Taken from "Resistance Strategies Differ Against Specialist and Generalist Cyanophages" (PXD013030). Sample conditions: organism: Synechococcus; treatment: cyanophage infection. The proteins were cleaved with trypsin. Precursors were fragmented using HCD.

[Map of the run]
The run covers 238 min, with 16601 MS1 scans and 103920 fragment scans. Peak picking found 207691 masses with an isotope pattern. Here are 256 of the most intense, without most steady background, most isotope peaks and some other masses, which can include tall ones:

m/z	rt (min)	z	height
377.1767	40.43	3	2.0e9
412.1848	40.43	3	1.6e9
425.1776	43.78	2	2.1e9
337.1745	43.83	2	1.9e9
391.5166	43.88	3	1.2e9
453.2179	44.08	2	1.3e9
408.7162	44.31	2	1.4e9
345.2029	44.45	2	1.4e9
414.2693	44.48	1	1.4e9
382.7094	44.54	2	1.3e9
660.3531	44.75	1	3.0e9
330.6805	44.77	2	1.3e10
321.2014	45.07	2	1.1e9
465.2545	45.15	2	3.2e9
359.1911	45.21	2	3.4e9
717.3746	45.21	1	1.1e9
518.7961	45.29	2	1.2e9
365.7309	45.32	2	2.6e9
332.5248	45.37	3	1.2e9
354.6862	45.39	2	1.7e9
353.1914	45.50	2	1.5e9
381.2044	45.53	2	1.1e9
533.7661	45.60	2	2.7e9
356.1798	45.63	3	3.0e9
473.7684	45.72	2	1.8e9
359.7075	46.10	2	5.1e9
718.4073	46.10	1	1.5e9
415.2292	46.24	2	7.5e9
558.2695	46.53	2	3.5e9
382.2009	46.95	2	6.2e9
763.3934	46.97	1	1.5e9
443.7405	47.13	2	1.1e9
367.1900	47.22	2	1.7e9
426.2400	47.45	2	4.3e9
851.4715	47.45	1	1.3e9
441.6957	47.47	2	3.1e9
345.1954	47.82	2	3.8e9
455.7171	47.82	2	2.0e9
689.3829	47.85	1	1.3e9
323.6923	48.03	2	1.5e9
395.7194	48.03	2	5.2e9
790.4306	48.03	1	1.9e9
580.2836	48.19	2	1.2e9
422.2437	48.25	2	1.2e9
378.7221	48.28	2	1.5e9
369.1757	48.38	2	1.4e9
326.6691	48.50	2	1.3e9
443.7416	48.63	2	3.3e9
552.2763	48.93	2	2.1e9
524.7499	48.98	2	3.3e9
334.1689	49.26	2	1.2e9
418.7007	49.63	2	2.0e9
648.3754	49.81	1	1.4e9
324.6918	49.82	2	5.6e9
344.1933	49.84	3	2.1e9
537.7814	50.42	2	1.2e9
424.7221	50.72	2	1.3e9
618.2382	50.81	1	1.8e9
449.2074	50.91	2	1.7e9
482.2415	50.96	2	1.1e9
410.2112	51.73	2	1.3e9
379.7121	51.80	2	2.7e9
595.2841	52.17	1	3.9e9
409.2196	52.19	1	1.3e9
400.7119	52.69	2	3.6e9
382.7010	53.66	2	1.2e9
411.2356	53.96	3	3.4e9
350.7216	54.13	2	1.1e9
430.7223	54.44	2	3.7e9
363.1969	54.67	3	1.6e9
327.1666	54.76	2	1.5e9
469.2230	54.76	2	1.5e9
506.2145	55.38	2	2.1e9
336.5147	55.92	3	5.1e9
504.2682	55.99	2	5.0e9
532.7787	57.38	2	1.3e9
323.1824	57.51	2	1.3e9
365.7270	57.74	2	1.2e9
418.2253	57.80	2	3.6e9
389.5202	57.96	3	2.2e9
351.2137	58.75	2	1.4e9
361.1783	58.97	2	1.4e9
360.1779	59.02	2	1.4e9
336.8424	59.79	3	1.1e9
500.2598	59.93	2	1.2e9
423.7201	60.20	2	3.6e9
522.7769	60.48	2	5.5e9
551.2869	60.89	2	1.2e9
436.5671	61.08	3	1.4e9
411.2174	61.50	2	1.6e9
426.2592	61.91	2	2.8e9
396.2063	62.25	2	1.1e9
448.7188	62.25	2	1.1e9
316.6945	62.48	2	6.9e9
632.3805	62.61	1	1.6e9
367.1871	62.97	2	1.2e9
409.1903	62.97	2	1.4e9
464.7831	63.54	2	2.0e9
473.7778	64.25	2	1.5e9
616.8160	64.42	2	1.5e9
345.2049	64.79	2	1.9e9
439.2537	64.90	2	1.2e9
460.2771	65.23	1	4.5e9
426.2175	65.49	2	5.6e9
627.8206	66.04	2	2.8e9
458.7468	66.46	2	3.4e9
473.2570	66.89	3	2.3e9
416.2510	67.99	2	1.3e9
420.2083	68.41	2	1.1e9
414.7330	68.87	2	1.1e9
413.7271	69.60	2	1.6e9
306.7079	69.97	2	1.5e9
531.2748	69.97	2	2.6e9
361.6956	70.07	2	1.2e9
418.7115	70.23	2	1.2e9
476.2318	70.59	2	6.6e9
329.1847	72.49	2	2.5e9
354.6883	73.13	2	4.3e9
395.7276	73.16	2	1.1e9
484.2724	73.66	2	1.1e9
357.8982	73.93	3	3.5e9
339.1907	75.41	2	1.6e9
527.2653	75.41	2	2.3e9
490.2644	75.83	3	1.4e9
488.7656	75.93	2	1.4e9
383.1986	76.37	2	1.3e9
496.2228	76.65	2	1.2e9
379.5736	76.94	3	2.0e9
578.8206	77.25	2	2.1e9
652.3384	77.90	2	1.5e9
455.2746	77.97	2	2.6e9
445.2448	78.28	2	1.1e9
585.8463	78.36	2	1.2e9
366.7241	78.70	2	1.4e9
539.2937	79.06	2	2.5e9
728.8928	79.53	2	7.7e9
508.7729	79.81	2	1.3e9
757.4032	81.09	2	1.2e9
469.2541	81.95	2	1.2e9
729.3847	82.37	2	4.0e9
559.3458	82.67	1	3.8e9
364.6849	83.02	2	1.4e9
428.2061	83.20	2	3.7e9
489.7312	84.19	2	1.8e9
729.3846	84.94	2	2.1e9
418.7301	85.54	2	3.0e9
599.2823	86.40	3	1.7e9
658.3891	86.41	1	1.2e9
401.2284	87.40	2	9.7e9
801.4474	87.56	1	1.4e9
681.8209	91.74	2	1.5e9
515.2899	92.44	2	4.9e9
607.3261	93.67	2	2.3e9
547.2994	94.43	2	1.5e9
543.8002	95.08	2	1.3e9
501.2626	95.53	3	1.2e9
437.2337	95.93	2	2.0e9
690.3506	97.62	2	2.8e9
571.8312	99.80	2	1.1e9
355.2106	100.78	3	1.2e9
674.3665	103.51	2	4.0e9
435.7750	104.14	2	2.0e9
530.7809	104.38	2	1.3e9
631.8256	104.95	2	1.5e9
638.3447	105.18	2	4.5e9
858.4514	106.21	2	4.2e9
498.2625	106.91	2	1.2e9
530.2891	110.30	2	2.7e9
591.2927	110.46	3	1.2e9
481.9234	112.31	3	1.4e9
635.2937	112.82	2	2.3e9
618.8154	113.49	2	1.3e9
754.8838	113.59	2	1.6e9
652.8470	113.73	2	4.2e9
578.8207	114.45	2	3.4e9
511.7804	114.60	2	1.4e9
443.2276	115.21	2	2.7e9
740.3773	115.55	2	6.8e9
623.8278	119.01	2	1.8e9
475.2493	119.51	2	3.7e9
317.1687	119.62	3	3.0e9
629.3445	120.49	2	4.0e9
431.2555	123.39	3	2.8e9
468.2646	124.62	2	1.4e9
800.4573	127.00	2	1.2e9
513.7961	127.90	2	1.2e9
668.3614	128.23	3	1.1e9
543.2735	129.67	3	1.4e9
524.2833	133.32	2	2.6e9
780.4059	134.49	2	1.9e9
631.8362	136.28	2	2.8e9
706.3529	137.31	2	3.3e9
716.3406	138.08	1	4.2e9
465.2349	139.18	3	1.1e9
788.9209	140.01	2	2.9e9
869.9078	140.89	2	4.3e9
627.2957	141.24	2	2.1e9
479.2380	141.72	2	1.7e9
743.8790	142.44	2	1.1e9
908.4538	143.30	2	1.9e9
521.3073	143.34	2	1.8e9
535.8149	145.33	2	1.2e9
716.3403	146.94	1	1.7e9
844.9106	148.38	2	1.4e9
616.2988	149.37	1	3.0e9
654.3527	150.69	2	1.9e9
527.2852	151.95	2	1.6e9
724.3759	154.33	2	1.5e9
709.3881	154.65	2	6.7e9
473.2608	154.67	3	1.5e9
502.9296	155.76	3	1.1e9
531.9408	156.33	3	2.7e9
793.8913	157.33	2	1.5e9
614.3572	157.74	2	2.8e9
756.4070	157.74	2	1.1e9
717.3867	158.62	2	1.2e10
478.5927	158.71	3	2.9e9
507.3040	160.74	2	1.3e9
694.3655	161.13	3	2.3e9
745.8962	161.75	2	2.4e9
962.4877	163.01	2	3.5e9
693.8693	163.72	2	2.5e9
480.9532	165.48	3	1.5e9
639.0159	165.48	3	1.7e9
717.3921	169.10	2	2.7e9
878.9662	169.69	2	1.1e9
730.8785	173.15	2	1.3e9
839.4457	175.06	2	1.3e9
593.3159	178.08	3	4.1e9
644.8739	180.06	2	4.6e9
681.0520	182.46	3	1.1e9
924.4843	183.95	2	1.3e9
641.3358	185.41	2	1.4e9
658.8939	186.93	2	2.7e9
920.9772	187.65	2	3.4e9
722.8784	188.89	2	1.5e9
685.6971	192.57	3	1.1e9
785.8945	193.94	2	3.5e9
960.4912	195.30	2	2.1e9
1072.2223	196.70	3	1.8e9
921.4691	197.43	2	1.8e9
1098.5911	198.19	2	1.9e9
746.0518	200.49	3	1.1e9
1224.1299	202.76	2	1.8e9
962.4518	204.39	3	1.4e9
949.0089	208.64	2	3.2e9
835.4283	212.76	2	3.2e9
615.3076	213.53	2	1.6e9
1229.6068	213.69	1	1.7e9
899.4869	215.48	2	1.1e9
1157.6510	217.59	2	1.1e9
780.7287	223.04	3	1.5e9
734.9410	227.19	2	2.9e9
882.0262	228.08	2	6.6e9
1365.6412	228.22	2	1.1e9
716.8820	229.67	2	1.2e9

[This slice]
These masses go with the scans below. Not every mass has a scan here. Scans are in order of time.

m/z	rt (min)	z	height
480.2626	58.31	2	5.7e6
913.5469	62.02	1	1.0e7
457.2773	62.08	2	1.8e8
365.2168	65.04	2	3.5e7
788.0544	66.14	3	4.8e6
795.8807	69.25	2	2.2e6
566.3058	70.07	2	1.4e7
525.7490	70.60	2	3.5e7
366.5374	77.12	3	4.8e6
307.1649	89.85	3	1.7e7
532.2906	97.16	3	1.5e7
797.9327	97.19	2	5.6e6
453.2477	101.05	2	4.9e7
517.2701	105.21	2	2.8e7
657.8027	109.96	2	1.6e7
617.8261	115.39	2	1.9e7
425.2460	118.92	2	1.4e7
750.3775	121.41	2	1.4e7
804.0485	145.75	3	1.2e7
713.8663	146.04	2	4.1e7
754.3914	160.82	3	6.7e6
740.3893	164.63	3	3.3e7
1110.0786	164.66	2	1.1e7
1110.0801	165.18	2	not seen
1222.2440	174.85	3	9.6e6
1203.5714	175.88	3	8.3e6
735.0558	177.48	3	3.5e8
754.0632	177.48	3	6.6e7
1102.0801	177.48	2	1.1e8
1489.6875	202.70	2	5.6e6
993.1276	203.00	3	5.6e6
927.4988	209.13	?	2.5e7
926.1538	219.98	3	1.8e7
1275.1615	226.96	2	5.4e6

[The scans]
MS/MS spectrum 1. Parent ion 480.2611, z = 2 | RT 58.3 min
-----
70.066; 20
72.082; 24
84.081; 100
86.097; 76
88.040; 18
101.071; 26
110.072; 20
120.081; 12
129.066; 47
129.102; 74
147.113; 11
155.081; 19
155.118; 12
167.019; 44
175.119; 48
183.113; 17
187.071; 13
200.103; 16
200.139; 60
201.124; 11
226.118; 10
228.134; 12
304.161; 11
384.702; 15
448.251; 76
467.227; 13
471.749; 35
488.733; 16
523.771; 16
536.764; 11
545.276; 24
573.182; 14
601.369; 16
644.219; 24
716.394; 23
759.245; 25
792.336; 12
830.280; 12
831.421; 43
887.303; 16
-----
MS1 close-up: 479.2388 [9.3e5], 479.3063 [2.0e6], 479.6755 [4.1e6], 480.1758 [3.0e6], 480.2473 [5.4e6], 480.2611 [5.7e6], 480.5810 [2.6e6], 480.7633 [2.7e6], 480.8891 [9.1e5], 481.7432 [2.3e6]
Peaks accounted for: y1 (175.119) | y2 (304.161) | y5 (601.369) | y6 (716.394) | y7 (831.421) | b2-H2O (226.118) | prec-NH3^2 (471.749) | imm K-NH3 (84.081) | imm L/I (86.097) | imm D (88.040)
Proposed sequence: KDDALIER (0.99)

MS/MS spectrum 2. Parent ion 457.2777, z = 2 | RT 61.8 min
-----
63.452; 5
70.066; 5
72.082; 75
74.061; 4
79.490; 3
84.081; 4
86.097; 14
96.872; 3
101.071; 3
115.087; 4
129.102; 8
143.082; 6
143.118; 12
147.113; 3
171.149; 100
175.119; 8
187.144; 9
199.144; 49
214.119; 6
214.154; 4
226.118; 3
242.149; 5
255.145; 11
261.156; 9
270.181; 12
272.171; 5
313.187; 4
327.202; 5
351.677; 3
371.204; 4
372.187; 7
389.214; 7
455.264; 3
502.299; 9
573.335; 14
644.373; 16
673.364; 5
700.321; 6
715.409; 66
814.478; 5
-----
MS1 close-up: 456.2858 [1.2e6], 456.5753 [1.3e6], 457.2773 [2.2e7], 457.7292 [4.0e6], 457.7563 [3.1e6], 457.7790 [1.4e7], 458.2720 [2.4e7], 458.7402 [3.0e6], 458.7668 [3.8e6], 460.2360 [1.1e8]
Peaks accounted for: y1 (147.113) | y2 (261.156) | y3 (389.214) | y4 (502.299) | y5 (573.335) | y6 (644.373) | y7 (715.409) | y8 (814.478) | b2 (199.144) | b3 (270.181) | y1-H2O (129.102) | y3-H2O (371.204) | y3-NH3 (372.187) | a2 (171.149) | int(AA-CO) (115.087) | int(AA) (143.082) | int(AAA) (214.119) | int(LQ-CO) (214.154) | int(LQ) (242.149) | int(ALQ) (313.187) | int(AAAL) (327.202) | imm V (72.082) | imm K-NH3 (84.081) | imm L/I (86.097) | imm Q (101.071)
Proposed sequence: VVAAALQNK (0.99)

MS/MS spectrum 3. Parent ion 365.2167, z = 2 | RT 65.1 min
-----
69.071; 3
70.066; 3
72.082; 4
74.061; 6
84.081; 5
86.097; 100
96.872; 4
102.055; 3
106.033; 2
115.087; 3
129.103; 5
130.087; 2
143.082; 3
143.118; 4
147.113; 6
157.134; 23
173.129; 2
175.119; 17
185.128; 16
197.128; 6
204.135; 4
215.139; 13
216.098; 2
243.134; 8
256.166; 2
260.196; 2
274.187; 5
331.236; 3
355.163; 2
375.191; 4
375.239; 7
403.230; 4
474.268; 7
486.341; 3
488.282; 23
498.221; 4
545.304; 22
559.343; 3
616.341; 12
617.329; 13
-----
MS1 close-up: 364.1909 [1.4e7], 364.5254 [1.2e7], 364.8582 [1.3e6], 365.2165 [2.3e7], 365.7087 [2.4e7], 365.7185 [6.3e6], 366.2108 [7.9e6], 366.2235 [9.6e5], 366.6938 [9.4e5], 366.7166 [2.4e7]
Peaks accounted for: y1 (175.119) | y3 (403.230) | y4 (474.268) | y5 (545.304) | y6 (616.341) | b2 (185.128) | b3 (256.166) | a2 (157.134) | int(AA-CO) (115.087) | int(AA) (143.082) | imm L/I (86.097)
Proposed sequence: LAAALDR (0.98)

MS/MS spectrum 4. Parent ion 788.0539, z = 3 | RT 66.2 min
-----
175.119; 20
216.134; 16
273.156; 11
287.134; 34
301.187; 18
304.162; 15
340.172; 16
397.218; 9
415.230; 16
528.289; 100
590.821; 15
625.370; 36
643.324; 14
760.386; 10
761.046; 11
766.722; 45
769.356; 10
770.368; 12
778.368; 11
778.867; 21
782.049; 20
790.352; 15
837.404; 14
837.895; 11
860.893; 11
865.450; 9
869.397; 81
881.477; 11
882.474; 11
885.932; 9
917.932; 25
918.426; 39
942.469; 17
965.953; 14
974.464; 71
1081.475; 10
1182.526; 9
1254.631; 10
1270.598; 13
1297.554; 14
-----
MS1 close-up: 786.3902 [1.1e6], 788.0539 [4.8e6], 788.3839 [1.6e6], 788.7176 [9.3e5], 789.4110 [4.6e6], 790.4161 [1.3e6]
Peaks accounted for: y1 (175.119) | y5 (528.289) | y6 (643.324) | y7 (790.352) | y9 (1081.475) | y10 (1182.526) | y11 (1297.554) | y15^2 (869.397) | y17^2 (974.464) | b4 (287.134) | b5 (415.230) | b7 (625.370) | b12^2 (590.821) | b17^2 (917.932) | y15-CH4SO^2 (837.404) | y15-NH3^2 (860.893) | y17-CH4SO^2 (942.469) | y17-NH3^2 (965.953) | b5-H2O (397.218) | prec-CH4SO^3 (766.722) | prec-H2O^3 (782.049) | int(SK) (216.134) | int(GSK) (273.156) | b17^2 isotope (918.426)
Proposed sequence: AAGSKPIPTNKDTYQM(+15.99)DPANAR (0.99)

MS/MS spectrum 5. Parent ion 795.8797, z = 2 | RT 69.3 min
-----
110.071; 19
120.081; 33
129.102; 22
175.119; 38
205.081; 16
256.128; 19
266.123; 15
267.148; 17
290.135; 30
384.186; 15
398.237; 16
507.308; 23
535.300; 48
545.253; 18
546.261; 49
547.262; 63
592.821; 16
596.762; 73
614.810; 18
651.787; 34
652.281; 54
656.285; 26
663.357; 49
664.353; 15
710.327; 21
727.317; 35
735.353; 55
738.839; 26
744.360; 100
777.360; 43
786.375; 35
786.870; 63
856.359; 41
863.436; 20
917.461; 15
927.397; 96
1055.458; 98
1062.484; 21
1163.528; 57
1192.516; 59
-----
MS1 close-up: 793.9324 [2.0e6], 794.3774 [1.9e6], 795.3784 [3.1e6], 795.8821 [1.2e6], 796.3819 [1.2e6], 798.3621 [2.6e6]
Peaks accounted for: y1 (175.119) | y5 (656.285) | y6 (727.317) | y7 (856.359) | y8 (927.397) | y9 (1055.458) | y10 (1192.516) | y10^2 (596.762) | y12^2 (710.327) | y13^2 (738.839) | b4 (398.237) | b5 (535.300) | b6 (663.357) | b8 (863.436) | y11-H2O^2 (651.787) | y11-NH3^2 (652.281) | b11-H2O (1163.528) | prec-H2O^2 (786.375) | prec-NH3^2 (786.870) | int(QH) (266.123) | imm H (110.071)
Proposed sequence: LGVQHQAEASC(+57.02)YAR as its M+1 isotope (0.99)

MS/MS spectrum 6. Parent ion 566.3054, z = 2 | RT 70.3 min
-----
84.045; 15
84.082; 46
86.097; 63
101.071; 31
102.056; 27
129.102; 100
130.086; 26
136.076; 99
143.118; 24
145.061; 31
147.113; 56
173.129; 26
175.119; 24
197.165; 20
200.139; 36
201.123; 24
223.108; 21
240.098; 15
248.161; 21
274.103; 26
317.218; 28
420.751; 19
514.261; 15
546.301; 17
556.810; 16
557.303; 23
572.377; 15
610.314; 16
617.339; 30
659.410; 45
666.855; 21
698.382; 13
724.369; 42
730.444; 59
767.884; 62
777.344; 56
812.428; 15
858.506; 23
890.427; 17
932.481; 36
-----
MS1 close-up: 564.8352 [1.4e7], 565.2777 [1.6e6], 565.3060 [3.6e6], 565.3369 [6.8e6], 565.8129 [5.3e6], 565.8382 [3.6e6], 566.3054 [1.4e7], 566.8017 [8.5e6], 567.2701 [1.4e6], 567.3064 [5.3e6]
Peaks accounted for: y1 (147.113) | y3 (317.218) | y6 (572.377) | y7 (659.410) | y8 (730.444) | y9 (858.506) | b2 (145.061) | b3 (274.103) | y1-H2O (129.102) | y1-NH3 (130.086) | y9-H2O^2 (420.751) | prec-H2O^2 (557.303) | imm E-H2O (84.045) | imm K-NH3 (84.082) | imm L/I (86.097) | imm Q (101.071) | imm E (102.056)
Proposed sequence: SGEQASAAIAVK (0.99)

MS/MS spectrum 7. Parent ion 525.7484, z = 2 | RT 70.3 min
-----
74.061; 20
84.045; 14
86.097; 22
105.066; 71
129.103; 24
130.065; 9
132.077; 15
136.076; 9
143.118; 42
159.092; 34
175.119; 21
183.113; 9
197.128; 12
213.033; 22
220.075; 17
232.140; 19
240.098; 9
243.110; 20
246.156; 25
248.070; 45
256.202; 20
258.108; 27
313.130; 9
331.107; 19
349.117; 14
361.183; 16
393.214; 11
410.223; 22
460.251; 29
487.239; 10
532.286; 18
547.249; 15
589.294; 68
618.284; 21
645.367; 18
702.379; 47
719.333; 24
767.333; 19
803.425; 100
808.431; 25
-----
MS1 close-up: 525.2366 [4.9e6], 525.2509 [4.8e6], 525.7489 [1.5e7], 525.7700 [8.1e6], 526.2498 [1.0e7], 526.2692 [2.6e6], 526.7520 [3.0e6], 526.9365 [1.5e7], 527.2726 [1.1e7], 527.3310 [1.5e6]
Peaks accounted for: y1 (175.119) | y2 (232.140) | y3 (361.183) | y4 (460.251) | y5 (589.294) | y6 (702.379) | y7 (803.425) | b2 (248.070) | b3 (349.117) | y7-H2O^2 (393.214) | b3-H2O (331.107) | a2 (220.075) | imm T (74.061) | imm E-H2O (84.045) | imm L/I (86.097)
Proposed sequence: SC(+57.02)TIEVEGR (0.99)

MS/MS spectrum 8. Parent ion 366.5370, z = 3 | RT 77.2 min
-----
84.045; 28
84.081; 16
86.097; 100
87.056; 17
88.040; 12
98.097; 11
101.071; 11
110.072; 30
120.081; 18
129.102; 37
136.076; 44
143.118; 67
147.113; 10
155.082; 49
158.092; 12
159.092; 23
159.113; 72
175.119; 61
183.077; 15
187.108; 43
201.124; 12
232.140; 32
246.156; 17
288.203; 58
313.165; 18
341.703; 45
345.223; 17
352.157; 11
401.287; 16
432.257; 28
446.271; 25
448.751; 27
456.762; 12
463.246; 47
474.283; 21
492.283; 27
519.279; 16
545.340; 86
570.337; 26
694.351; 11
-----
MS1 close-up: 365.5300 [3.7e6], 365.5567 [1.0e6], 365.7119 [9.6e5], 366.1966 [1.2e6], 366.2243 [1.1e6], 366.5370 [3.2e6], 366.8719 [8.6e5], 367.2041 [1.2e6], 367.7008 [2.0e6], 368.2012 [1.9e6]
Peaks accounted for: y1 (175.119) | y2 (288.203) | y3 (474.283) | y7^2 (456.762) | y8^2 (492.283) | a1 (87.056) | a2 (158.092) | imm L/I (86.097) | imm W (159.092)
Proposed sequence: NARPNAWLR (0.99)

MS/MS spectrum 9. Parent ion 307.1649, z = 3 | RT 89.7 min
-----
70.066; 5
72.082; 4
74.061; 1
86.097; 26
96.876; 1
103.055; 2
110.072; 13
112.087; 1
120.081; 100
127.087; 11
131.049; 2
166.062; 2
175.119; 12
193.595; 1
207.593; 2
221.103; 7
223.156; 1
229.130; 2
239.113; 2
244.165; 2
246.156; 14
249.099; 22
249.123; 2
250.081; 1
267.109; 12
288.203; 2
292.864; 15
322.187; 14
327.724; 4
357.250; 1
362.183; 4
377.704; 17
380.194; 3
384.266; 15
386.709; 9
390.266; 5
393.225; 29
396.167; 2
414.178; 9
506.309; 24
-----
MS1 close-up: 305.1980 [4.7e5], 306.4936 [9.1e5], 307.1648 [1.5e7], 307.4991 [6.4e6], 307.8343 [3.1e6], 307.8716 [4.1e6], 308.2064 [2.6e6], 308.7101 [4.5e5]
Peaks accounted for: y1 (175.119) | y2 (246.156) | y3 (393.225) | y4 (506.309) | y5^2 (322.187) | y6^2 (386.709) | b3 (414.178) | b3^2 (207.593) | y2-NH3 (229.130) | y6-H2O^2 (377.704) | b3-H2O (396.167) | a2 (249.123) | int(EH-CO) (239.113) | int(EH-H2O) (249.099) | int(EH) (267.109) | int(EHI-H2O) (362.183) | int(EHI) (380.194) | imm L/I (86.097) | imm H (110.072) | imm R-NH3 (112.087) | imm F (120.081)
Proposed sequence: FEHIFAR (0.99)

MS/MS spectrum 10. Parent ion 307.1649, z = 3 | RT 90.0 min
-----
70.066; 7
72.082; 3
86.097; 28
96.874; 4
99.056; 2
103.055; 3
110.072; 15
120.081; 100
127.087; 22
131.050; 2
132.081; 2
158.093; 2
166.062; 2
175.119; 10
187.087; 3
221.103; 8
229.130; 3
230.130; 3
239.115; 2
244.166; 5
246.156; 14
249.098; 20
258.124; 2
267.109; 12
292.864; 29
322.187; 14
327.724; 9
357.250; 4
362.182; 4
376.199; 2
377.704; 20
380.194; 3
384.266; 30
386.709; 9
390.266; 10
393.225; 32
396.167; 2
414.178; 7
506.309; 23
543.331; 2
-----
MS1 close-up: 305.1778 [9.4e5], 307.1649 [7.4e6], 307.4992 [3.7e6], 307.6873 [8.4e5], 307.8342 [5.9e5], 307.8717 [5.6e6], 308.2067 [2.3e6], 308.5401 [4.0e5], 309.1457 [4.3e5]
Same precursor as scan 9 and at about the same time. The peaks in common include scan 9's b3, y1, y2, y3, y4, y5^2 and y6^2.
Peaks accounted for: y1 (175.119) | y2 (246.156) | y3 (393.225) | y4 (506.309) | y5^2 (322.187) | y6^2 (386.709) | b3 (414.178) | y1-NH3 (158.093) | y2-NH3 (229.130) | y3-NH3 (376.199) | y6-H2O^2 (377.704) | b3-H2O (396.167) | int(EH-CO) (239.115) | int(EH-H2O) (249.098) | int(EH) (267.109) | int(EHI-H2O) (362.182) | int(EHI) (380.194) | imm L/I (86.097) | imm H (110.072) | imm F (120.081)
Proposed sequence: FEHIFAR (0.99)

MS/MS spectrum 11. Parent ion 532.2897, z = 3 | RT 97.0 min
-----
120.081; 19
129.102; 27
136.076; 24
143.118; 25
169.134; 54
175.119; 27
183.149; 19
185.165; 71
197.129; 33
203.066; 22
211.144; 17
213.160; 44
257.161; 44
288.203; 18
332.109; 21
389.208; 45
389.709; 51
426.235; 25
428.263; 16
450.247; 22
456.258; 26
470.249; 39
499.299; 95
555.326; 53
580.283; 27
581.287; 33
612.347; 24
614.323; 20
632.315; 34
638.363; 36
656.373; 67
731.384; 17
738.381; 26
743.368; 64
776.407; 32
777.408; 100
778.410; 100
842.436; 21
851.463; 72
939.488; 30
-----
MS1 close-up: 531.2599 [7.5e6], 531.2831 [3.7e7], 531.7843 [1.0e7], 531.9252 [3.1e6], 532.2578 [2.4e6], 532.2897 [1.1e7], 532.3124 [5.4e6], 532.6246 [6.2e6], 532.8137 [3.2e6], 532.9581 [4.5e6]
Peaks accounted for: y1 (175.119) | y2 (288.203) | y4 (499.299) | y5 (614.323) | y6 (743.368) | y7 (842.436) | y8 (939.488) | y8^2 (470.249) | b4 (456.258) | b5 (555.326) | b6 (656.373) | b6-H2O (638.363) | a4 (428.263)
Proposed sequence: RVEAVTPVEDPNLR (0.99)

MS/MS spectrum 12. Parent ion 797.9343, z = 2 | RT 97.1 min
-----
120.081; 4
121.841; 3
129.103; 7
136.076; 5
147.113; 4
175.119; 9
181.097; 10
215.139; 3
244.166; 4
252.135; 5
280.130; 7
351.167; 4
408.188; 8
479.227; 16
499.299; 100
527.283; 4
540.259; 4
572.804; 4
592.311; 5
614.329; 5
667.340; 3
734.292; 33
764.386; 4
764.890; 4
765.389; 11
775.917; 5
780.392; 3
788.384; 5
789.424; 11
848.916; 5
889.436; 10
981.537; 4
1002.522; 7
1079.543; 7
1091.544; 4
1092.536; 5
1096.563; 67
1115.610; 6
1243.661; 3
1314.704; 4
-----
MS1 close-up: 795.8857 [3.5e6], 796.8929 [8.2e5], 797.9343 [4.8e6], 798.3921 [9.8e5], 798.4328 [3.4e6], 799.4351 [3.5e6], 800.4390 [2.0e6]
The same neutral mass as scan 11, in a different charge state and at about the same time. The peaks in common include scan 11's y1, y4 and y5.
Peaks accounted for: y1 (175.119) | y4 (499.299) | y5 (614.329) | b9 (981.537) | b10 (1096.563) | b10-NH3 (1079.543) | prec-NH3^2 (789.424)
Proposed sequence: RVEAVTPVEDPNLR (0.60)

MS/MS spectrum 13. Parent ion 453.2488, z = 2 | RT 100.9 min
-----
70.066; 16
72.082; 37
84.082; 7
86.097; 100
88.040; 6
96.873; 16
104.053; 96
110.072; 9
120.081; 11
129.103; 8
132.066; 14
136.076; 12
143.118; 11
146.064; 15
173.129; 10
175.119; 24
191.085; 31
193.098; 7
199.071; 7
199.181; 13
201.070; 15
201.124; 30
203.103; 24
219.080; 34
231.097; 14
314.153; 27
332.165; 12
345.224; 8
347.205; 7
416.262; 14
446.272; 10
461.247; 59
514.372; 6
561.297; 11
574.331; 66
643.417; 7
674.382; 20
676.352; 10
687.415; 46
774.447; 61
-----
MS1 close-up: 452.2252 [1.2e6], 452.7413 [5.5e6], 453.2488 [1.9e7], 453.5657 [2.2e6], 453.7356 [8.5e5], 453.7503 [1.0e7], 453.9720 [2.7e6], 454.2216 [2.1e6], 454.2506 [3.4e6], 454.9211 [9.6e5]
Peaks accounted for: y1 (175.119) | y3 (347.205) | y4 (461.247) | y5 (574.331) | y6 (687.415) | y7 (774.447) | b2 (219.080) | b3 (332.165) | b2-H2O (201.070) | b3-H2O (314.153) | a2 (191.085) | int(SL-CO) (173.129) | int(SL) (201.124) | imm L/I (86.097) | imm M (104.053)
Proposed sequence: MSLLNTAR (0.99)

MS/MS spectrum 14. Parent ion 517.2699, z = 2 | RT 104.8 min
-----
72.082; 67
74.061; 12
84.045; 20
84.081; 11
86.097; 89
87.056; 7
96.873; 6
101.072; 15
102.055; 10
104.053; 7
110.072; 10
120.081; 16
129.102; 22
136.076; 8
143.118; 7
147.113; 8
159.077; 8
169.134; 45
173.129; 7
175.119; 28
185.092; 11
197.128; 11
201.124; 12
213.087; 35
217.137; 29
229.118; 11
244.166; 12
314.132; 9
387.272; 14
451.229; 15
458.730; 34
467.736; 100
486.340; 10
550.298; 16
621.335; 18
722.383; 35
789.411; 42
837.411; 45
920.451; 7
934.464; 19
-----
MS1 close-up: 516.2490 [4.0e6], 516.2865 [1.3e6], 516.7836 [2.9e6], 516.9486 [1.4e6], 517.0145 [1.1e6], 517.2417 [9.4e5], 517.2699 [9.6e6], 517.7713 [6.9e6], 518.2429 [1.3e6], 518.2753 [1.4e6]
Peaks accounted for: y1 (175.119) | y3 (451.229) | y4 (550.298) | y5 (621.335) | y6 (722.383) | y7 (837.411) | y8 (934.464) | y8^2 (467.736) | b2 (197.128) | y8-H2O^2 (458.730) | a2 (169.134) | int(PD-CO) (185.092) | int(PD) (213.087) | int(PDT) (314.132) | imm V (72.082) | imm T (74.061) | imm E-H2O (84.045) | imm E (102.055) | imm F (120.081)
Proposed sequence: VPDTAVFER (0.99)

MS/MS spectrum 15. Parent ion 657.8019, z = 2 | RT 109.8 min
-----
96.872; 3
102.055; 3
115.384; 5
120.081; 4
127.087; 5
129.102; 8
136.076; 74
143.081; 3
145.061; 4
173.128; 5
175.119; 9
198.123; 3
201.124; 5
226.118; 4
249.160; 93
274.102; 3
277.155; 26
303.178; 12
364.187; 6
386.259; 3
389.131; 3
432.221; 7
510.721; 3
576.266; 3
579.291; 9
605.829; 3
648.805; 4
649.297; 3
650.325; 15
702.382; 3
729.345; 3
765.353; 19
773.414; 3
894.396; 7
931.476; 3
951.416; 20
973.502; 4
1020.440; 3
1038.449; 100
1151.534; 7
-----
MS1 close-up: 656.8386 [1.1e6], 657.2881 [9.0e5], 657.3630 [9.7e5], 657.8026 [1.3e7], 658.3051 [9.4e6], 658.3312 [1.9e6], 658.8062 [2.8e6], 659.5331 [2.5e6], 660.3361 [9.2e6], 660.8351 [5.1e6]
Peaks accounted for: y1 (175.119) | y2 (303.178) | y3 (432.221) | y4 (579.291) | y5 (650.325) | y6 (765.353) | y7 (894.396) | y8 (951.416) | y9 (1038.449) | y10 (1151.534) | y10^2 (576.266) | b2 (277.155) | b3 (364.187) | y9-H2O (1020.440) | y9-H2O^2 (510.721) | a2 (249.160) | int(SG) (145.061) | int(LS-CO) (173.128) | int(LS) (201.124) | int(SGE) (274.102) | int(SGED) (389.131) | imm E (102.055) | imm F (120.081) | imm Y (136.076)
Proposed sequence: YLSGEDAFEQR (0.99)

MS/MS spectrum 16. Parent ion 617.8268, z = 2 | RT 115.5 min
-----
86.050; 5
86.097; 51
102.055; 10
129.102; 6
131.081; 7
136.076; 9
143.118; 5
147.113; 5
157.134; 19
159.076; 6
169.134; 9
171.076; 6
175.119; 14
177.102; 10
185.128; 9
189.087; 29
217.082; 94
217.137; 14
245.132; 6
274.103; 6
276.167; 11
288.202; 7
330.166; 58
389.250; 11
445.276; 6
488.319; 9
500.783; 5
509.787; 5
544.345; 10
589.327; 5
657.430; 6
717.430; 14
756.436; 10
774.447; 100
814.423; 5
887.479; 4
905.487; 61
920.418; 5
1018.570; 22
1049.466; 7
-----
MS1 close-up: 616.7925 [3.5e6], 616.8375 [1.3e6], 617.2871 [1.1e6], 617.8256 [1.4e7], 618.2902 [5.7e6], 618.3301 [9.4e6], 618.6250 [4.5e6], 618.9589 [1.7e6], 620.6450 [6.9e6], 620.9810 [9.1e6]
Peaks accounted for: y1 (175.119) | y2 (276.167) | y3 (389.250) | y4 (488.319) | y6 (717.430) | y7 (774.447) | y8 (905.487) | y9 (1018.570) | y9^2 (509.787) | b2 (217.082) | b3 (330.166) | y7-H2O (756.436) | y8-H2O (887.479) | y9-H2O^2 (500.783) | a2 (189.087) | int(GT-CO) (131.081) | int(GT) (159.076) | int(LM-CO) (217.137) | int(LM) (245.132) | imm L/I (86.097) | imm E (102.055)
Proposed sequence: SELMGTQVITR (0.99)

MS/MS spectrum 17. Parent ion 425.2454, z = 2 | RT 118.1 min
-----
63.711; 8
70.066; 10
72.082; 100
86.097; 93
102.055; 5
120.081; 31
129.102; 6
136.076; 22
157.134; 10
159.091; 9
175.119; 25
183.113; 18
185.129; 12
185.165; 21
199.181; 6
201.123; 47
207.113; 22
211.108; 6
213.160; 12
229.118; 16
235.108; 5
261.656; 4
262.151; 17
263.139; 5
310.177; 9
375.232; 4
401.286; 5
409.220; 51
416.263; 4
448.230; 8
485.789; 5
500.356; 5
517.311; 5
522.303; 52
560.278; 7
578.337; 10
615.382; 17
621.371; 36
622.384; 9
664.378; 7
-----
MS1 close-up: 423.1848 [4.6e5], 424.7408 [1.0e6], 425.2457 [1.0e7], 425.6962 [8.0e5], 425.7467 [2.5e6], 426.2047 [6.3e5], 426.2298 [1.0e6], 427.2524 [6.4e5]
Peaks accounted for: y1 (175.119) | y2 (262.151) | y3 (409.220) | y4 (522.303) | y4^2 (261.656) | y5 (621.371) | b2 (229.118) | b2-H2O (211.108) | b3-H2O (310.177) | a1 (102.055) | a2 (201.123) | int(VL-CO) (185.165) | int(FS-CO) (207.113) | int(VL) (213.160) | int(FS) (235.108) | imm V (72.082) | imm L/I (86.097) | imm F (120.081)
Proposed sequence: EVVLFSR (0.85)

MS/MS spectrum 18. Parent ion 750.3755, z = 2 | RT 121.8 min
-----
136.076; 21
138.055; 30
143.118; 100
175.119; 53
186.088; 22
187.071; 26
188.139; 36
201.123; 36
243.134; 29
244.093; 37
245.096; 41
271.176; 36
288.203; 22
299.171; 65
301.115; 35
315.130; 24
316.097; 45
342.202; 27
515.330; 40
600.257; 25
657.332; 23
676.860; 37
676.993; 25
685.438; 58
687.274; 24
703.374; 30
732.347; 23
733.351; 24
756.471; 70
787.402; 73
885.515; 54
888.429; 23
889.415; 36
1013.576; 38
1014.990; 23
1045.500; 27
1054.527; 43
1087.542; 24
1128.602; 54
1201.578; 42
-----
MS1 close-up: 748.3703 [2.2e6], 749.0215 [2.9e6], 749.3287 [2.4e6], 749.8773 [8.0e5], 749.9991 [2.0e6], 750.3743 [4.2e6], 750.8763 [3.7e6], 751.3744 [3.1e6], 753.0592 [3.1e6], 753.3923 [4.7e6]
Peaks accounted for: y7 (787.402) | y11 (1201.578) | b2 (299.171) | b5 (600.257) | y2-NH3 (201.123) | a1 (143.118) | a2 (271.176) | int(QGE) (315.130)
Proposed sequence: (+57.02)-LQGEDIPLM(+15.99)DPAK (0.35)

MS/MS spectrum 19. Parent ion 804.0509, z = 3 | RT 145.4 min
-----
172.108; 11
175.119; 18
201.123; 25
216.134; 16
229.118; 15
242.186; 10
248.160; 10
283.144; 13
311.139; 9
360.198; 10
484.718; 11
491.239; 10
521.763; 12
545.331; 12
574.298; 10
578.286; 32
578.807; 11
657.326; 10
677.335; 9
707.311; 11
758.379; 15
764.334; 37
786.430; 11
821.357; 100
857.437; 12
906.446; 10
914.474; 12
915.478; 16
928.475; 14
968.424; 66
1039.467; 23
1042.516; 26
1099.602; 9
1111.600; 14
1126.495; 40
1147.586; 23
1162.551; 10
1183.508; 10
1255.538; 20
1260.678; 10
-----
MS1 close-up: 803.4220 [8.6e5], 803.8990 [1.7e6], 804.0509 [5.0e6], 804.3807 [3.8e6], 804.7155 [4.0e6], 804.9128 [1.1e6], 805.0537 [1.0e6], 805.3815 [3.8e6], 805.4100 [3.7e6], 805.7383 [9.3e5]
Peaks accounted for: y1 (175.119) | y3 (360.198) | y4 (491.239) | y6 (707.311) | y7 (764.334) | y8 (821.357) | y9 (968.424) | y9^2 (484.718) | y10 (1039.467) | y11 (1126.495) | y12 (1255.538) | b2 (229.118) | b8 (857.437) | b9 (928.475) | b10 (1042.516) | b10^2 (521.763) | b13-H2O^2 (677.335) | a2 (201.123) | int(SK) (216.134)
Proposed sequence: DLSKPSTQANLESAFGGESMANR (0.99)

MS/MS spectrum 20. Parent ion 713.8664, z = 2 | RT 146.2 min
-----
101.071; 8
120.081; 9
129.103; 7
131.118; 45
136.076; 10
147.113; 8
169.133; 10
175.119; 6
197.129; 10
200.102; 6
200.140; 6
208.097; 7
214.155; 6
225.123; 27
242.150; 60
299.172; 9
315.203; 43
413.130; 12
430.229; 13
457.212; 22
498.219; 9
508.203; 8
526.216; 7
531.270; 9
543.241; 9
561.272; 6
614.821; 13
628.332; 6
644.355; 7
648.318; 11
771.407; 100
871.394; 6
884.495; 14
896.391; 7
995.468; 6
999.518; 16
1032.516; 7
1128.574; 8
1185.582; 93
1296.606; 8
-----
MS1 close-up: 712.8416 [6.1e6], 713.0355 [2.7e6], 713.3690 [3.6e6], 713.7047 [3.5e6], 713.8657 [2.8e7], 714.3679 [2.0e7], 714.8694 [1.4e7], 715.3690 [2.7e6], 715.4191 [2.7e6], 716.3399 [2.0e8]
Peaks accounted for: y1 (147.113) | y3 (315.203) | y4 (430.229) | y5 (561.272) | y7 (771.407) | y8 (884.495) | y9 (999.518) | y11 (1185.582) | b2 (242.150) | b3 (299.172) | b5 (543.241) | y1-H2O (129.103) | y2-H2O (200.140) | y12-NH3 (1296.606) | y12-H2O^2 (648.318) | b2-NH3 (225.123) | b5-NH3 (526.216) | a2 (214.155) | int(PLMD) (457.212) | imm Q (101.071)
Proposed sequence: LQGEDIPLMDPAK (0.99)

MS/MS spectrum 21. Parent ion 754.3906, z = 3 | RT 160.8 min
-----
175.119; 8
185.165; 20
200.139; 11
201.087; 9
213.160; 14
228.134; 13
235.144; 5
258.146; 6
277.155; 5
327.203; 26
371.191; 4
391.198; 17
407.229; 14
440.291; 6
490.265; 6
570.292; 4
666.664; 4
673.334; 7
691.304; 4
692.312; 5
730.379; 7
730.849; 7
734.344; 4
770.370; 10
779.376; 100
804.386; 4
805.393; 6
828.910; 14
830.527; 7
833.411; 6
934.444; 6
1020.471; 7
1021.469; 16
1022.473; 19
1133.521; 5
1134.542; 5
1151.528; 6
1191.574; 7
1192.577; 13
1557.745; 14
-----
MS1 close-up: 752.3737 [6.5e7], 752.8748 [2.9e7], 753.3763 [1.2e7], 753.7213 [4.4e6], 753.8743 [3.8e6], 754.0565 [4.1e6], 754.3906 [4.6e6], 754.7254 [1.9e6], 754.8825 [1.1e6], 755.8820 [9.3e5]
Peaks accounted for: y3 (407.229) | y4 (570.292) | y12^2 (673.334) | y13^2 (730.849) | y14 (1557.745) | y14^2 (779.376) | y15^2 (828.910) | b2 (213.160) | b3 (327.203) | b4 (440.291) | y14-H2O^2 (770.370) | a2 (185.165) | int(LN-CO) (200.139) | int(LN) (228.134) | int(EK) (258.146) | int(LY) (277.155) | int(NLY) (391.198) | int(NLYV) (490.265)
Proposed sequence: VLNLYVPN(+0.98)GSSLSSEKYPYK as its M+2 isotope (0.85)

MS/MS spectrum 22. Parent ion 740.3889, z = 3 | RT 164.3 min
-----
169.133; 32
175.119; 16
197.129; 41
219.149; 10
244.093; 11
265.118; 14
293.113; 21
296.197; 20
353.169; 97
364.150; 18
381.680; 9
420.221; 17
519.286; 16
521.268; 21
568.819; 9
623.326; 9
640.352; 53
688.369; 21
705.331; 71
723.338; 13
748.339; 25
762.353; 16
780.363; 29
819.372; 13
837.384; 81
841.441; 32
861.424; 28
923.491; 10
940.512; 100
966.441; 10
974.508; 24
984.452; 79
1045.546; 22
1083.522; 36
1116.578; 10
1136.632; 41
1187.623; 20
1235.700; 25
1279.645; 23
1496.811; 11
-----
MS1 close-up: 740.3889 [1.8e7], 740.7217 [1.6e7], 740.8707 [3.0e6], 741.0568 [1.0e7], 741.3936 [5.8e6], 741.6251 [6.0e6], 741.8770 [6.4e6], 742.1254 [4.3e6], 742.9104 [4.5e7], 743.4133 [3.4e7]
Peaks accounted for: y1 (175.119) | y4 (420.221) | y5 (521.268) | y6 (723.338) | y7 (780.363) | y8 (837.384) | y9 (984.452) | y10 (1083.522) | y12 (1279.645) | b7 (841.441) | b8 (940.512) | b9^2 (519.286) | b10 (1136.632) | b10^2 (568.819) | b11 (1235.700) | b14 (1496.811) | y6-H2O (705.331) | y6-H2O^2 (353.169) | y7-H2O (762.353) | y7-H2O^2 (381.680) | y8-H2O (819.372) | y9-H2O (966.441) | b3-H2O^2 (169.133) | b8-NH3 (923.491) | int(VP) (197.129) | int(DQ) (244.093) | int(VPV) (296.197)
Proposed sequence: KLIDQDQVPVVFGGW(+15.99)TSASR (0.90)

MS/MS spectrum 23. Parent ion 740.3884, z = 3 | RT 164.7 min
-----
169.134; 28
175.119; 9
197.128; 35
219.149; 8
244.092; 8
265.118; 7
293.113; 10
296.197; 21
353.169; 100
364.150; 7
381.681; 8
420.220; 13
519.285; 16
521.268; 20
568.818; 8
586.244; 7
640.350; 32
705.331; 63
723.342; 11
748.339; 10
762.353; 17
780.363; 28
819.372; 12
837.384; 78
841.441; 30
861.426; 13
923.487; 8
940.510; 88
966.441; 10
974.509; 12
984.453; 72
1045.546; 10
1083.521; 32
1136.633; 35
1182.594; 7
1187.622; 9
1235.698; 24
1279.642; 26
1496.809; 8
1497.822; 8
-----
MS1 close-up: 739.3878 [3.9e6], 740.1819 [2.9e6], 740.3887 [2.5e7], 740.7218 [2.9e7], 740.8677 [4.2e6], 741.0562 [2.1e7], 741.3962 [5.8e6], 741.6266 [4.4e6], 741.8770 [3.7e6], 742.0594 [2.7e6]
Same precursor as scan 22 and at about the same time. Shared peaks include scan 22's y4, y5, y6, y7, y8, y9, y10 and y12.
Peaks accounted for: y1 (175.119) | y4 (420.220) | y5 (521.268) | y6 (723.342) | y7 (780.363) | y8 (837.384) | y9 (984.453) | y10 (1083.521) | y11 (1182.594) | y12 (1279.642) | b7 (841.441) | b8 (940.510) | b9^2 (519.285) | b10 (1136.633) | b10^2 (568.818) | b11 (1235.698) | b14 (1496.809) | y6-H2O (705.331) | y6-H2O^2 (353.169) | y7-H2O (762.353) | y7-H2O^2 (381.681) | y8-H2O (819.372) | y9-H2O (966.441) | b3-H2O^2 (169.134) | b8-NH3 (923.487) | int(VP) (197.128) | int(DQ) (244.092) | int(VPV) (296.197) | b14 isotope (1497.822)
Proposed sequence: KLIDQDQVPVVFGGW(+15.99)TSASR (0.90)

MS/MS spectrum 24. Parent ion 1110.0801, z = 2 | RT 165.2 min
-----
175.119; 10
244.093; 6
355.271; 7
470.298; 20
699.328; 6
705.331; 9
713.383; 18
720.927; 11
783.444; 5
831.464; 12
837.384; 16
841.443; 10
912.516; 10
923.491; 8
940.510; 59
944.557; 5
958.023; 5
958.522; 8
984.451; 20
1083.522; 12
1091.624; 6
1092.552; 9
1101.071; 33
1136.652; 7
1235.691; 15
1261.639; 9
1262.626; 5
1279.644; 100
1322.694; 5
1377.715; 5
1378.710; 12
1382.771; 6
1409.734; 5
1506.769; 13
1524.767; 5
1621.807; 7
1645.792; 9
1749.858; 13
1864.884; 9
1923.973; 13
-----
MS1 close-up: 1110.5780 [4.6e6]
The same neutral mass as scan 22, in a different charge state. Recurring here: that scan's b7, b8, b11, y1, y8, y9, y10 and y12.
Peaks accounted for: y1 (175.119) | y8 (837.384) | y9 (984.451) | y10 (1083.522) | y12 (1279.644) | y13 (1378.710) | y14 (1506.769) | y15 (1621.807) | y16 (1749.858) | y17 (1864.884) | b3 (355.271) | b4 (470.298) | b6 (713.383) | b7 (841.443) | b8 (940.510) | b11 (1235.691) | b12 (1382.771) | y6-H2O (705.331) | y12-H2O (1261.639) | y12-NH3 (1262.626) | b8-NH3 (923.491) | a8 (912.516) | prec-H2O^2 (1101.071) | int(DQ) (244.093)
Proposed sequence: KLIDQDQVPVVFGGW(+15.99)TSASR (0.65)

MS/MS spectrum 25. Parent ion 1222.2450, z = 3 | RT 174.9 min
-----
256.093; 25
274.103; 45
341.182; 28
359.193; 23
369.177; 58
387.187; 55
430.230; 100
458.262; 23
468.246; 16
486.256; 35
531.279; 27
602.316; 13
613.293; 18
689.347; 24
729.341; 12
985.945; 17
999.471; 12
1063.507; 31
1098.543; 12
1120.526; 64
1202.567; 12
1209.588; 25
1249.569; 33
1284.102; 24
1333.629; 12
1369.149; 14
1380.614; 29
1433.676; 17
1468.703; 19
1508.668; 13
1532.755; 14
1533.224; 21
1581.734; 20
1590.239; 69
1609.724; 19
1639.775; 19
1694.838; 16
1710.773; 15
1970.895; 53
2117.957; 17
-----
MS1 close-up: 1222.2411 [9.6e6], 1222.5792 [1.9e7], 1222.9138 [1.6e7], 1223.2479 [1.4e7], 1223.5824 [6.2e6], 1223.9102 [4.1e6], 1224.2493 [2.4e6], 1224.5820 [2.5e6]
Peaks accounted for: y4 (430.230) | y5 (531.279) | y6 (602.316) | y7 (689.347) | y10 (1063.507) | y11 (1120.526) | y12 (1249.569) | y13 (1380.614) | y14 (1508.668) | y15 (1609.724) | y16 (1710.773) | y18 (1970.895) | y18^2 (985.945) | y19 (2117.957) | y25^2 (1433.676) | y28^2 (1533.224) | y29^2 (1590.239) | y30^2 (1639.775) | b3 (274.103) | b4 (387.187) | b5 (486.256) | b16 (1694.838) | y29-NH3^2 (1581.734) | b3-H2O (256.093) | b4-H2O (369.177) | b5-H2O (468.246) | a4 (359.193) | a5 (458.262)
Proposed sequence: ADSLVNGAAQAVYTK(+58.01)FPYTTQMEGPNYSATPEGK (0.65)

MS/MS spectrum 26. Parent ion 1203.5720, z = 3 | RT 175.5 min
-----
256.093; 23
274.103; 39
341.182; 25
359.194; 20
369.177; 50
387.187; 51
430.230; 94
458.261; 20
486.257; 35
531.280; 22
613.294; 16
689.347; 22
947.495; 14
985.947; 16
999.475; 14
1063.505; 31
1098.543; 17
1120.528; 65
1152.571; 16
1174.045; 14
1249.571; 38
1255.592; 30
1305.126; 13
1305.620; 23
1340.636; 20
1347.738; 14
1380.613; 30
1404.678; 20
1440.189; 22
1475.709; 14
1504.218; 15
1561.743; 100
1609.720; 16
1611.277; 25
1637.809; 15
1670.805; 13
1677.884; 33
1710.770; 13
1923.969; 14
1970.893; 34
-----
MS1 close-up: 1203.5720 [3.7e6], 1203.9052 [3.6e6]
Peaks accounted for: y4 (430.230) | y5 (531.280) | y7 (689.347) | y10 (1063.505) | y11 (1120.528) | y12 (1249.571) | y13 (1380.613) | y15 (1609.720) | y16 (1710.770) | y18 (1970.893) | y18^2 (985.947) | y21^2 (1174.045) | y22^2 (1255.592) | y23^2 (1305.126) | y24^2 (1340.636) | y25^2 (1404.678) | y26^2 (1440.189) | y27^2 (1475.709) | y28^2 (1504.218) | y29^2 (1561.743) | y30^2 (1611.277) | b3 (274.103) | b4 (387.187) | b5 (486.257) | b11 (999.475) | b12 (1098.543) | b16 (1637.809) | b3-H2O (256.093) | b4-H2O (369.177) | a4 (359.194) | a5 (458.261) | y23^2 isotope (1305.620)
Proposed sequence: ADSLVN(+0.98)GAAQAVYTKFPYTTQMEGPNYSATPEGK as its M+1 isotope (0.90)

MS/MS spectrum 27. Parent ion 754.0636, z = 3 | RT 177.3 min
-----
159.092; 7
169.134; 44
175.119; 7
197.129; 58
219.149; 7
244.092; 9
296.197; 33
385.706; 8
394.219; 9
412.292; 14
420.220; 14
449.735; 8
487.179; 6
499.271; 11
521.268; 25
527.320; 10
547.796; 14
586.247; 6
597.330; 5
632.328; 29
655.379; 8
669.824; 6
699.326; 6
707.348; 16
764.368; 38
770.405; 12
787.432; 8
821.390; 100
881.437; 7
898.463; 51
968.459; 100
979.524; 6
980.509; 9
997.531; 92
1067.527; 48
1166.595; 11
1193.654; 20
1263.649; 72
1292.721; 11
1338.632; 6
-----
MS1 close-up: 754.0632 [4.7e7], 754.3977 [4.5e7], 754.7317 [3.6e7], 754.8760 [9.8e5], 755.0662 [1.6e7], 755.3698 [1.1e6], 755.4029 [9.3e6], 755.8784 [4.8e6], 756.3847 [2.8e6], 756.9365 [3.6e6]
Compared with scan 22, the neutral mass is about 41.02 Da heavier. The peaks in common include that scan's y1, y4 and y5. Shifted by that mass: that scan's y6 to 764.368 (y7 here), y7 to 821.390 (y8 here).
Peaks accounted for: y1 (175.119) | y4 (420.220) | y5 (521.268) | y6 (707.348) | y7 (764.368) | y8 (821.390) | y9 (968.459) | y10 (1067.527) | y11 (1166.595) | y12 (1263.649) | y12^2 (632.328) | b3 (412.292) | b4 (527.320) | b5 (655.379) | b6 (770.405) | b6^2 (385.706) | b7 (898.463) | b7^2 (449.735) | b8 (997.531) | b8^2 (499.271) | b9^2 (547.796) | b10 (1193.654) | b10^2 (597.330) | b11 (1292.721) | b7-NH3 (881.437) | b8-H2O (979.524) | b8-NH3 (980.509) | int(VP-CO) (169.134) | int(VP) (197.129) | int(DQ) (244.092) | int(VPV) (296.197) | int(DQDQ) (487.179) | imm W (159.092)
Proposed sequence: (+57.02)-KLIDQDQVPVVFGGWTSASR (0.60); alternatively K(+57.02)LIDQDQVPVVFGGWTSASR (0.15)
The site of the modification is ambiguous.

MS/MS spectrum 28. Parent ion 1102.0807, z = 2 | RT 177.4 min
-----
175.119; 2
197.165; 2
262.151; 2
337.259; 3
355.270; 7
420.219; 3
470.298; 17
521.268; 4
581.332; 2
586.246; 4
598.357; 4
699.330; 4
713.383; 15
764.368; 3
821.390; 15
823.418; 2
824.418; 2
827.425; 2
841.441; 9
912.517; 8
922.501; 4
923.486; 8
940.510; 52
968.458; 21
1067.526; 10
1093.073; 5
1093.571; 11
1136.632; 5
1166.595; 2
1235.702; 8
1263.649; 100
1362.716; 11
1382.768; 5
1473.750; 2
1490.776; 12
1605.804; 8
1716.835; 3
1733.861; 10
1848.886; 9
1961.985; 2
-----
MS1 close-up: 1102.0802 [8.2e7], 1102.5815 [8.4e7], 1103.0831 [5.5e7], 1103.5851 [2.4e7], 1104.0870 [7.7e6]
Against scan 23, this peptide measures about 16.00 Da lighter. Recurring here: scan 23's b7, b8, b10, b11, y1, y4 and y5. Shifted by that mass: that scan's y7 to 764.368, y8 to 821.390, y9 to 968.458, y10 to 1067.526, y11 to 1166.595.
Peaks accounted for: y1 (175.119) | y2 (262.151) | y4 (420.219) | y5 (521.268) | y7 (764.368) | y8 (821.390) | y9 (968.458) | y10 (1067.526) | y11 (1166.595) | y12 (1263.649) | y13 (1362.716) | y14 (1490.776) | y15 (1605.804) | y16 (1733.861) | y17 (1848.886) | y18 (1961.985) | b3 (355.270) | b4 (470.298) | b5 (598.357) | b6 (713.383) | b7 (841.441) | b8 (940.510) | b10 (1136.632) | b11 (1235.702) | b12 (1382.768) | y14-NH3 (1473.750) | y16-NH3 (1716.835) | b3-H2O (337.259) | b5-NH3 (581.332) | b7-NH3 (824.418) | b8-H2O (922.501) | b8-NH3 (923.486) | a8 (912.517) | prec-H2O^2 (1093.073) | prec-NH3^2 (1093.571)
Proposed sequence: KLIDQDQVPVVFGGWTSASR (0.99)

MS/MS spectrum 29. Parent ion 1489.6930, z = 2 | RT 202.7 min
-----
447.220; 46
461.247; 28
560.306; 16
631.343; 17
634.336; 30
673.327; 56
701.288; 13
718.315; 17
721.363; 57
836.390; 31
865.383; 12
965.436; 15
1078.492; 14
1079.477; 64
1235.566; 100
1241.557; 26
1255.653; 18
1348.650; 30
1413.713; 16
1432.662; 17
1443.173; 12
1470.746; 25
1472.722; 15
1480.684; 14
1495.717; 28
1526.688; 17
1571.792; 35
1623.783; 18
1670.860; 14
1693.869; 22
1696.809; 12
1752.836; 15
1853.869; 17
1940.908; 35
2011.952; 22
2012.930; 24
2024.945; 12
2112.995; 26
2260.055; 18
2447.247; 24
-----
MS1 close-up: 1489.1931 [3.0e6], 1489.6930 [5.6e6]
Peaks accounted for: y5 (634.336) | y6 (721.363) | y7 (836.390) | y8 (965.436) | y9 (1079.477) | y11 (1235.566) | y12 (1348.650) | y13 (1495.717) | y14 (1623.783) | y15 (1752.836) | y16 (1853.869) | y17 (1940.908) | y18 (2011.952) | y19 (2112.995) | y20 (2260.055) | b7 (718.315) | b8 (865.383) | b19 (2012.930) | b7-NH3 (701.288) | prec-NH3^2 (1480.684)
Proposed sequence: NPTSGNFFTASTEQFIGVNEDSPTFNR as its M+1 isotope (0.99)

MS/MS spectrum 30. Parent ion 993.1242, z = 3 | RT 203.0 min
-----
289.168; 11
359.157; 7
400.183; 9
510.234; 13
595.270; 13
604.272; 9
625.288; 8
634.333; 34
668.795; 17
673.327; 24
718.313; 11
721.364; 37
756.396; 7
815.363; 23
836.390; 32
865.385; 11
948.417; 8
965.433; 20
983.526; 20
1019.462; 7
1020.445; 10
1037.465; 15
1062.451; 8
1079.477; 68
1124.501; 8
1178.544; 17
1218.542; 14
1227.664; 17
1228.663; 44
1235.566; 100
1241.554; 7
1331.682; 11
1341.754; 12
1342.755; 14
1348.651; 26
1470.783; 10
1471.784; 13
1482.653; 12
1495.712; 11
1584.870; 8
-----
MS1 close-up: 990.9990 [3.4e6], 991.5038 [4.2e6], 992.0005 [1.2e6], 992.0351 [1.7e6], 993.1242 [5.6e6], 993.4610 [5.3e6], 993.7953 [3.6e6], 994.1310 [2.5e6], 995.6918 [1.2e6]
Peaks accounted for: y5 (634.333) | y6 (721.364) | y7 (836.390) | y8 (965.433) | y9 (1079.477) | y10 (1178.544) | y11 (1235.566) | y12 (1348.651) | y13 (1495.712) | b4 (400.183) | b7 (718.313) | b8 (865.385) | b10 (1037.465) | b11 (1124.501) | b14 (1482.653) | y9-NH3 (1062.451) | y11-NH3 (1218.542) | b9-H2O (948.417) | b10-H2O (1019.462) | b10-NH3 (1020.445) | int(TEQ) (359.157) | int(NFFT) (510.234) | int(PTSGNF) (604.272)
Proposed sequence: NPTSGNFFTASTEQFIGVNEDSPTFNR (0.99)

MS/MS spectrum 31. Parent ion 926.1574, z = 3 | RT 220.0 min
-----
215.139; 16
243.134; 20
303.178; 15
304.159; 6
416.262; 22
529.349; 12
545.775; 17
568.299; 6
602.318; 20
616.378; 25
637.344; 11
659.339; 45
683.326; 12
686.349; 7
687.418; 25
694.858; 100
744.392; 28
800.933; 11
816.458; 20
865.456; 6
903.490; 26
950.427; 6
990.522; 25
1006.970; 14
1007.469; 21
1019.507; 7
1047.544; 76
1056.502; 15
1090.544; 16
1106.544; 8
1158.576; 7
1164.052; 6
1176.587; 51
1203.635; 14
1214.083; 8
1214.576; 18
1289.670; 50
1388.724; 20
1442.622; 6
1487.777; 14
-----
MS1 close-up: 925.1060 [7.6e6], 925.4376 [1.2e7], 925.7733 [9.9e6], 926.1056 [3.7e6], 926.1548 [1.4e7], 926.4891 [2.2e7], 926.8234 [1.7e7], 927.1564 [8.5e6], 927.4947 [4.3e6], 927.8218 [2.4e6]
Peaks accounted for: y2 (303.178) | y3 (416.262) | y4 (529.349) | y5 (616.378) | y6 (687.418) | y7 (816.458) | y8 (903.490) | y9 (990.522) | y10 (1047.544) | y11 (1176.587) | y12 (1289.670) | b6 (683.326) | b10 (1019.507) | b11 (1090.544) | b11^2 (545.775) | b12 (1203.635) | b12^2 (602.318) | b13^2 (659.339) | b14^2 (694.858) | b15 (1487.777) | b15^2 (744.392) | b16^2 (800.933) | b17^2 (865.456) | y11-H2O (1158.576) | b14-NH3^2 (686.349) | prec^2 (1388.724) | int(LE-CO) (215.139) | int(LE) (243.134) | int(PAGWR) (568.299)
Proposed sequence: DPAGWRPPAAALNAVLEGSSEASLLQR (0.90)

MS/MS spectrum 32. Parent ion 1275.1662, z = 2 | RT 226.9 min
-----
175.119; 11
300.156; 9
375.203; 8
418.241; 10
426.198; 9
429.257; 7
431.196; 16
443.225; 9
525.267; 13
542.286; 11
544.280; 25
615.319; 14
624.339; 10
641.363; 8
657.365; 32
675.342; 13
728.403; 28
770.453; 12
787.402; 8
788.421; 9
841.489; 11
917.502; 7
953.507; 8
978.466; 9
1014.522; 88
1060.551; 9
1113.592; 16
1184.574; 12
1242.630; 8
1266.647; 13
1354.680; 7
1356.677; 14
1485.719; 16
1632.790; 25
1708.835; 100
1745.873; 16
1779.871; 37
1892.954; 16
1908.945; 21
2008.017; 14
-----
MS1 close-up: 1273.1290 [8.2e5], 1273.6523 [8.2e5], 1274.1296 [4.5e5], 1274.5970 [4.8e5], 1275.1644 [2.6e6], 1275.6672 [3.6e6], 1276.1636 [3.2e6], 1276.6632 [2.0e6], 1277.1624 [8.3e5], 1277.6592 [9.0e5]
Peaks accounted for: y1 (175.119) | y9 (953.507) | y11 (1184.574) | y13 (1354.680) | y16 (1708.835) | y17 (1779.871) | y18 (1892.954) | b4 (431.196) | b5 (544.280) | b6 (657.365) | b7 (770.453) | b8 (841.489) | prec-NH3^2 (1266.647) | int(APEQ) (426.198) | int(MALL) (429.257) | int(PEQAV) (525.267)
Proposed sequence: LDMALLLAPEQAVC(+57.02)AGSFTTSVVR (0.90)

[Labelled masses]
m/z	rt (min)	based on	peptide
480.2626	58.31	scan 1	KDDALIER
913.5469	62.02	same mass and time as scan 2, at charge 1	VVAAALQNK
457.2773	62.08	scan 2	VVAAALQNK
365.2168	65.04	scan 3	LAAALDR
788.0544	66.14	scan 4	AAGSKPIPTNKDTYQM(+15.99)DPANAR
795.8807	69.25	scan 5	LGVQHQAEASC(+57.02)YAR as its M+1 isotope
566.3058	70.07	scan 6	SGEQASAAIAVK
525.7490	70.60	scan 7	SC(+57.02)TIEVEGR
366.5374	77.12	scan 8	NARPNAWLR
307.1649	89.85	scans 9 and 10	FEHIFAR
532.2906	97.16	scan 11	RVEAVTPVEDPNLR
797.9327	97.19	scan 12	RVEAVTPVEDPNLR (uncertain)
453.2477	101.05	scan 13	MSLLNTAR
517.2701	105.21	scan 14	VPDTAVFER
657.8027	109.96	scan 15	YLSGEDAFEQR
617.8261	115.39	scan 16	SELMGTQVITR
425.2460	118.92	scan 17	EVVLFSR
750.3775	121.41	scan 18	(+57.02)-LQGEDIPLM(+15.99)DPAK (only a guess)
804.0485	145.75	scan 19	DLSKPSTQANLESAFGGESMANR
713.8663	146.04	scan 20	LQGEDIPLMDPAK
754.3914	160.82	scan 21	VLNLYVPN(+0.98)GSSLSSEKYPYK as its M+2 isotope
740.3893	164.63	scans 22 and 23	KLIDQDQVPVVFGGW(+15.99)TSASR
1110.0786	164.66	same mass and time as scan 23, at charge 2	KLIDQDQVPVVFGGW(+15.99)TSASR
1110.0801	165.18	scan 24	KLIDQDQVPVVFGGW(+15.99)TSASR (uncertain)
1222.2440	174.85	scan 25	ADSLVNGAAQAVYTK(+58.01)FPYTTQMEGPNYSATPEGK (uncertain)
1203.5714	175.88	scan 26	ADSLVN(+0.98)GAAQAVYTKFPYTTQMEGPNYSATPEGK as its M+1 isotope
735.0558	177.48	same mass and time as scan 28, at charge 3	KLIDQDQVPVVFGGWTSASR
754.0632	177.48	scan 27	(+57.02)-KLIDQDQVPVVFGGWTSASR (uncertain)
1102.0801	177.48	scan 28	KLIDQDQVPVVFGGWTSASR
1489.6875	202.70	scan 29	NPTSGNFFTASTEQFIGVNEDSPTFNR as its M+1 isotope
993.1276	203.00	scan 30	NPTSGNFFTASTEQFIGVNEDSPTFNR
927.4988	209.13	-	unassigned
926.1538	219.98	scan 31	DPAGWRPPAAALNAVLEGSSEASLLQR
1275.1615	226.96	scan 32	LDMALLLAPEQAVC(+57.02)AGSFTTSVVR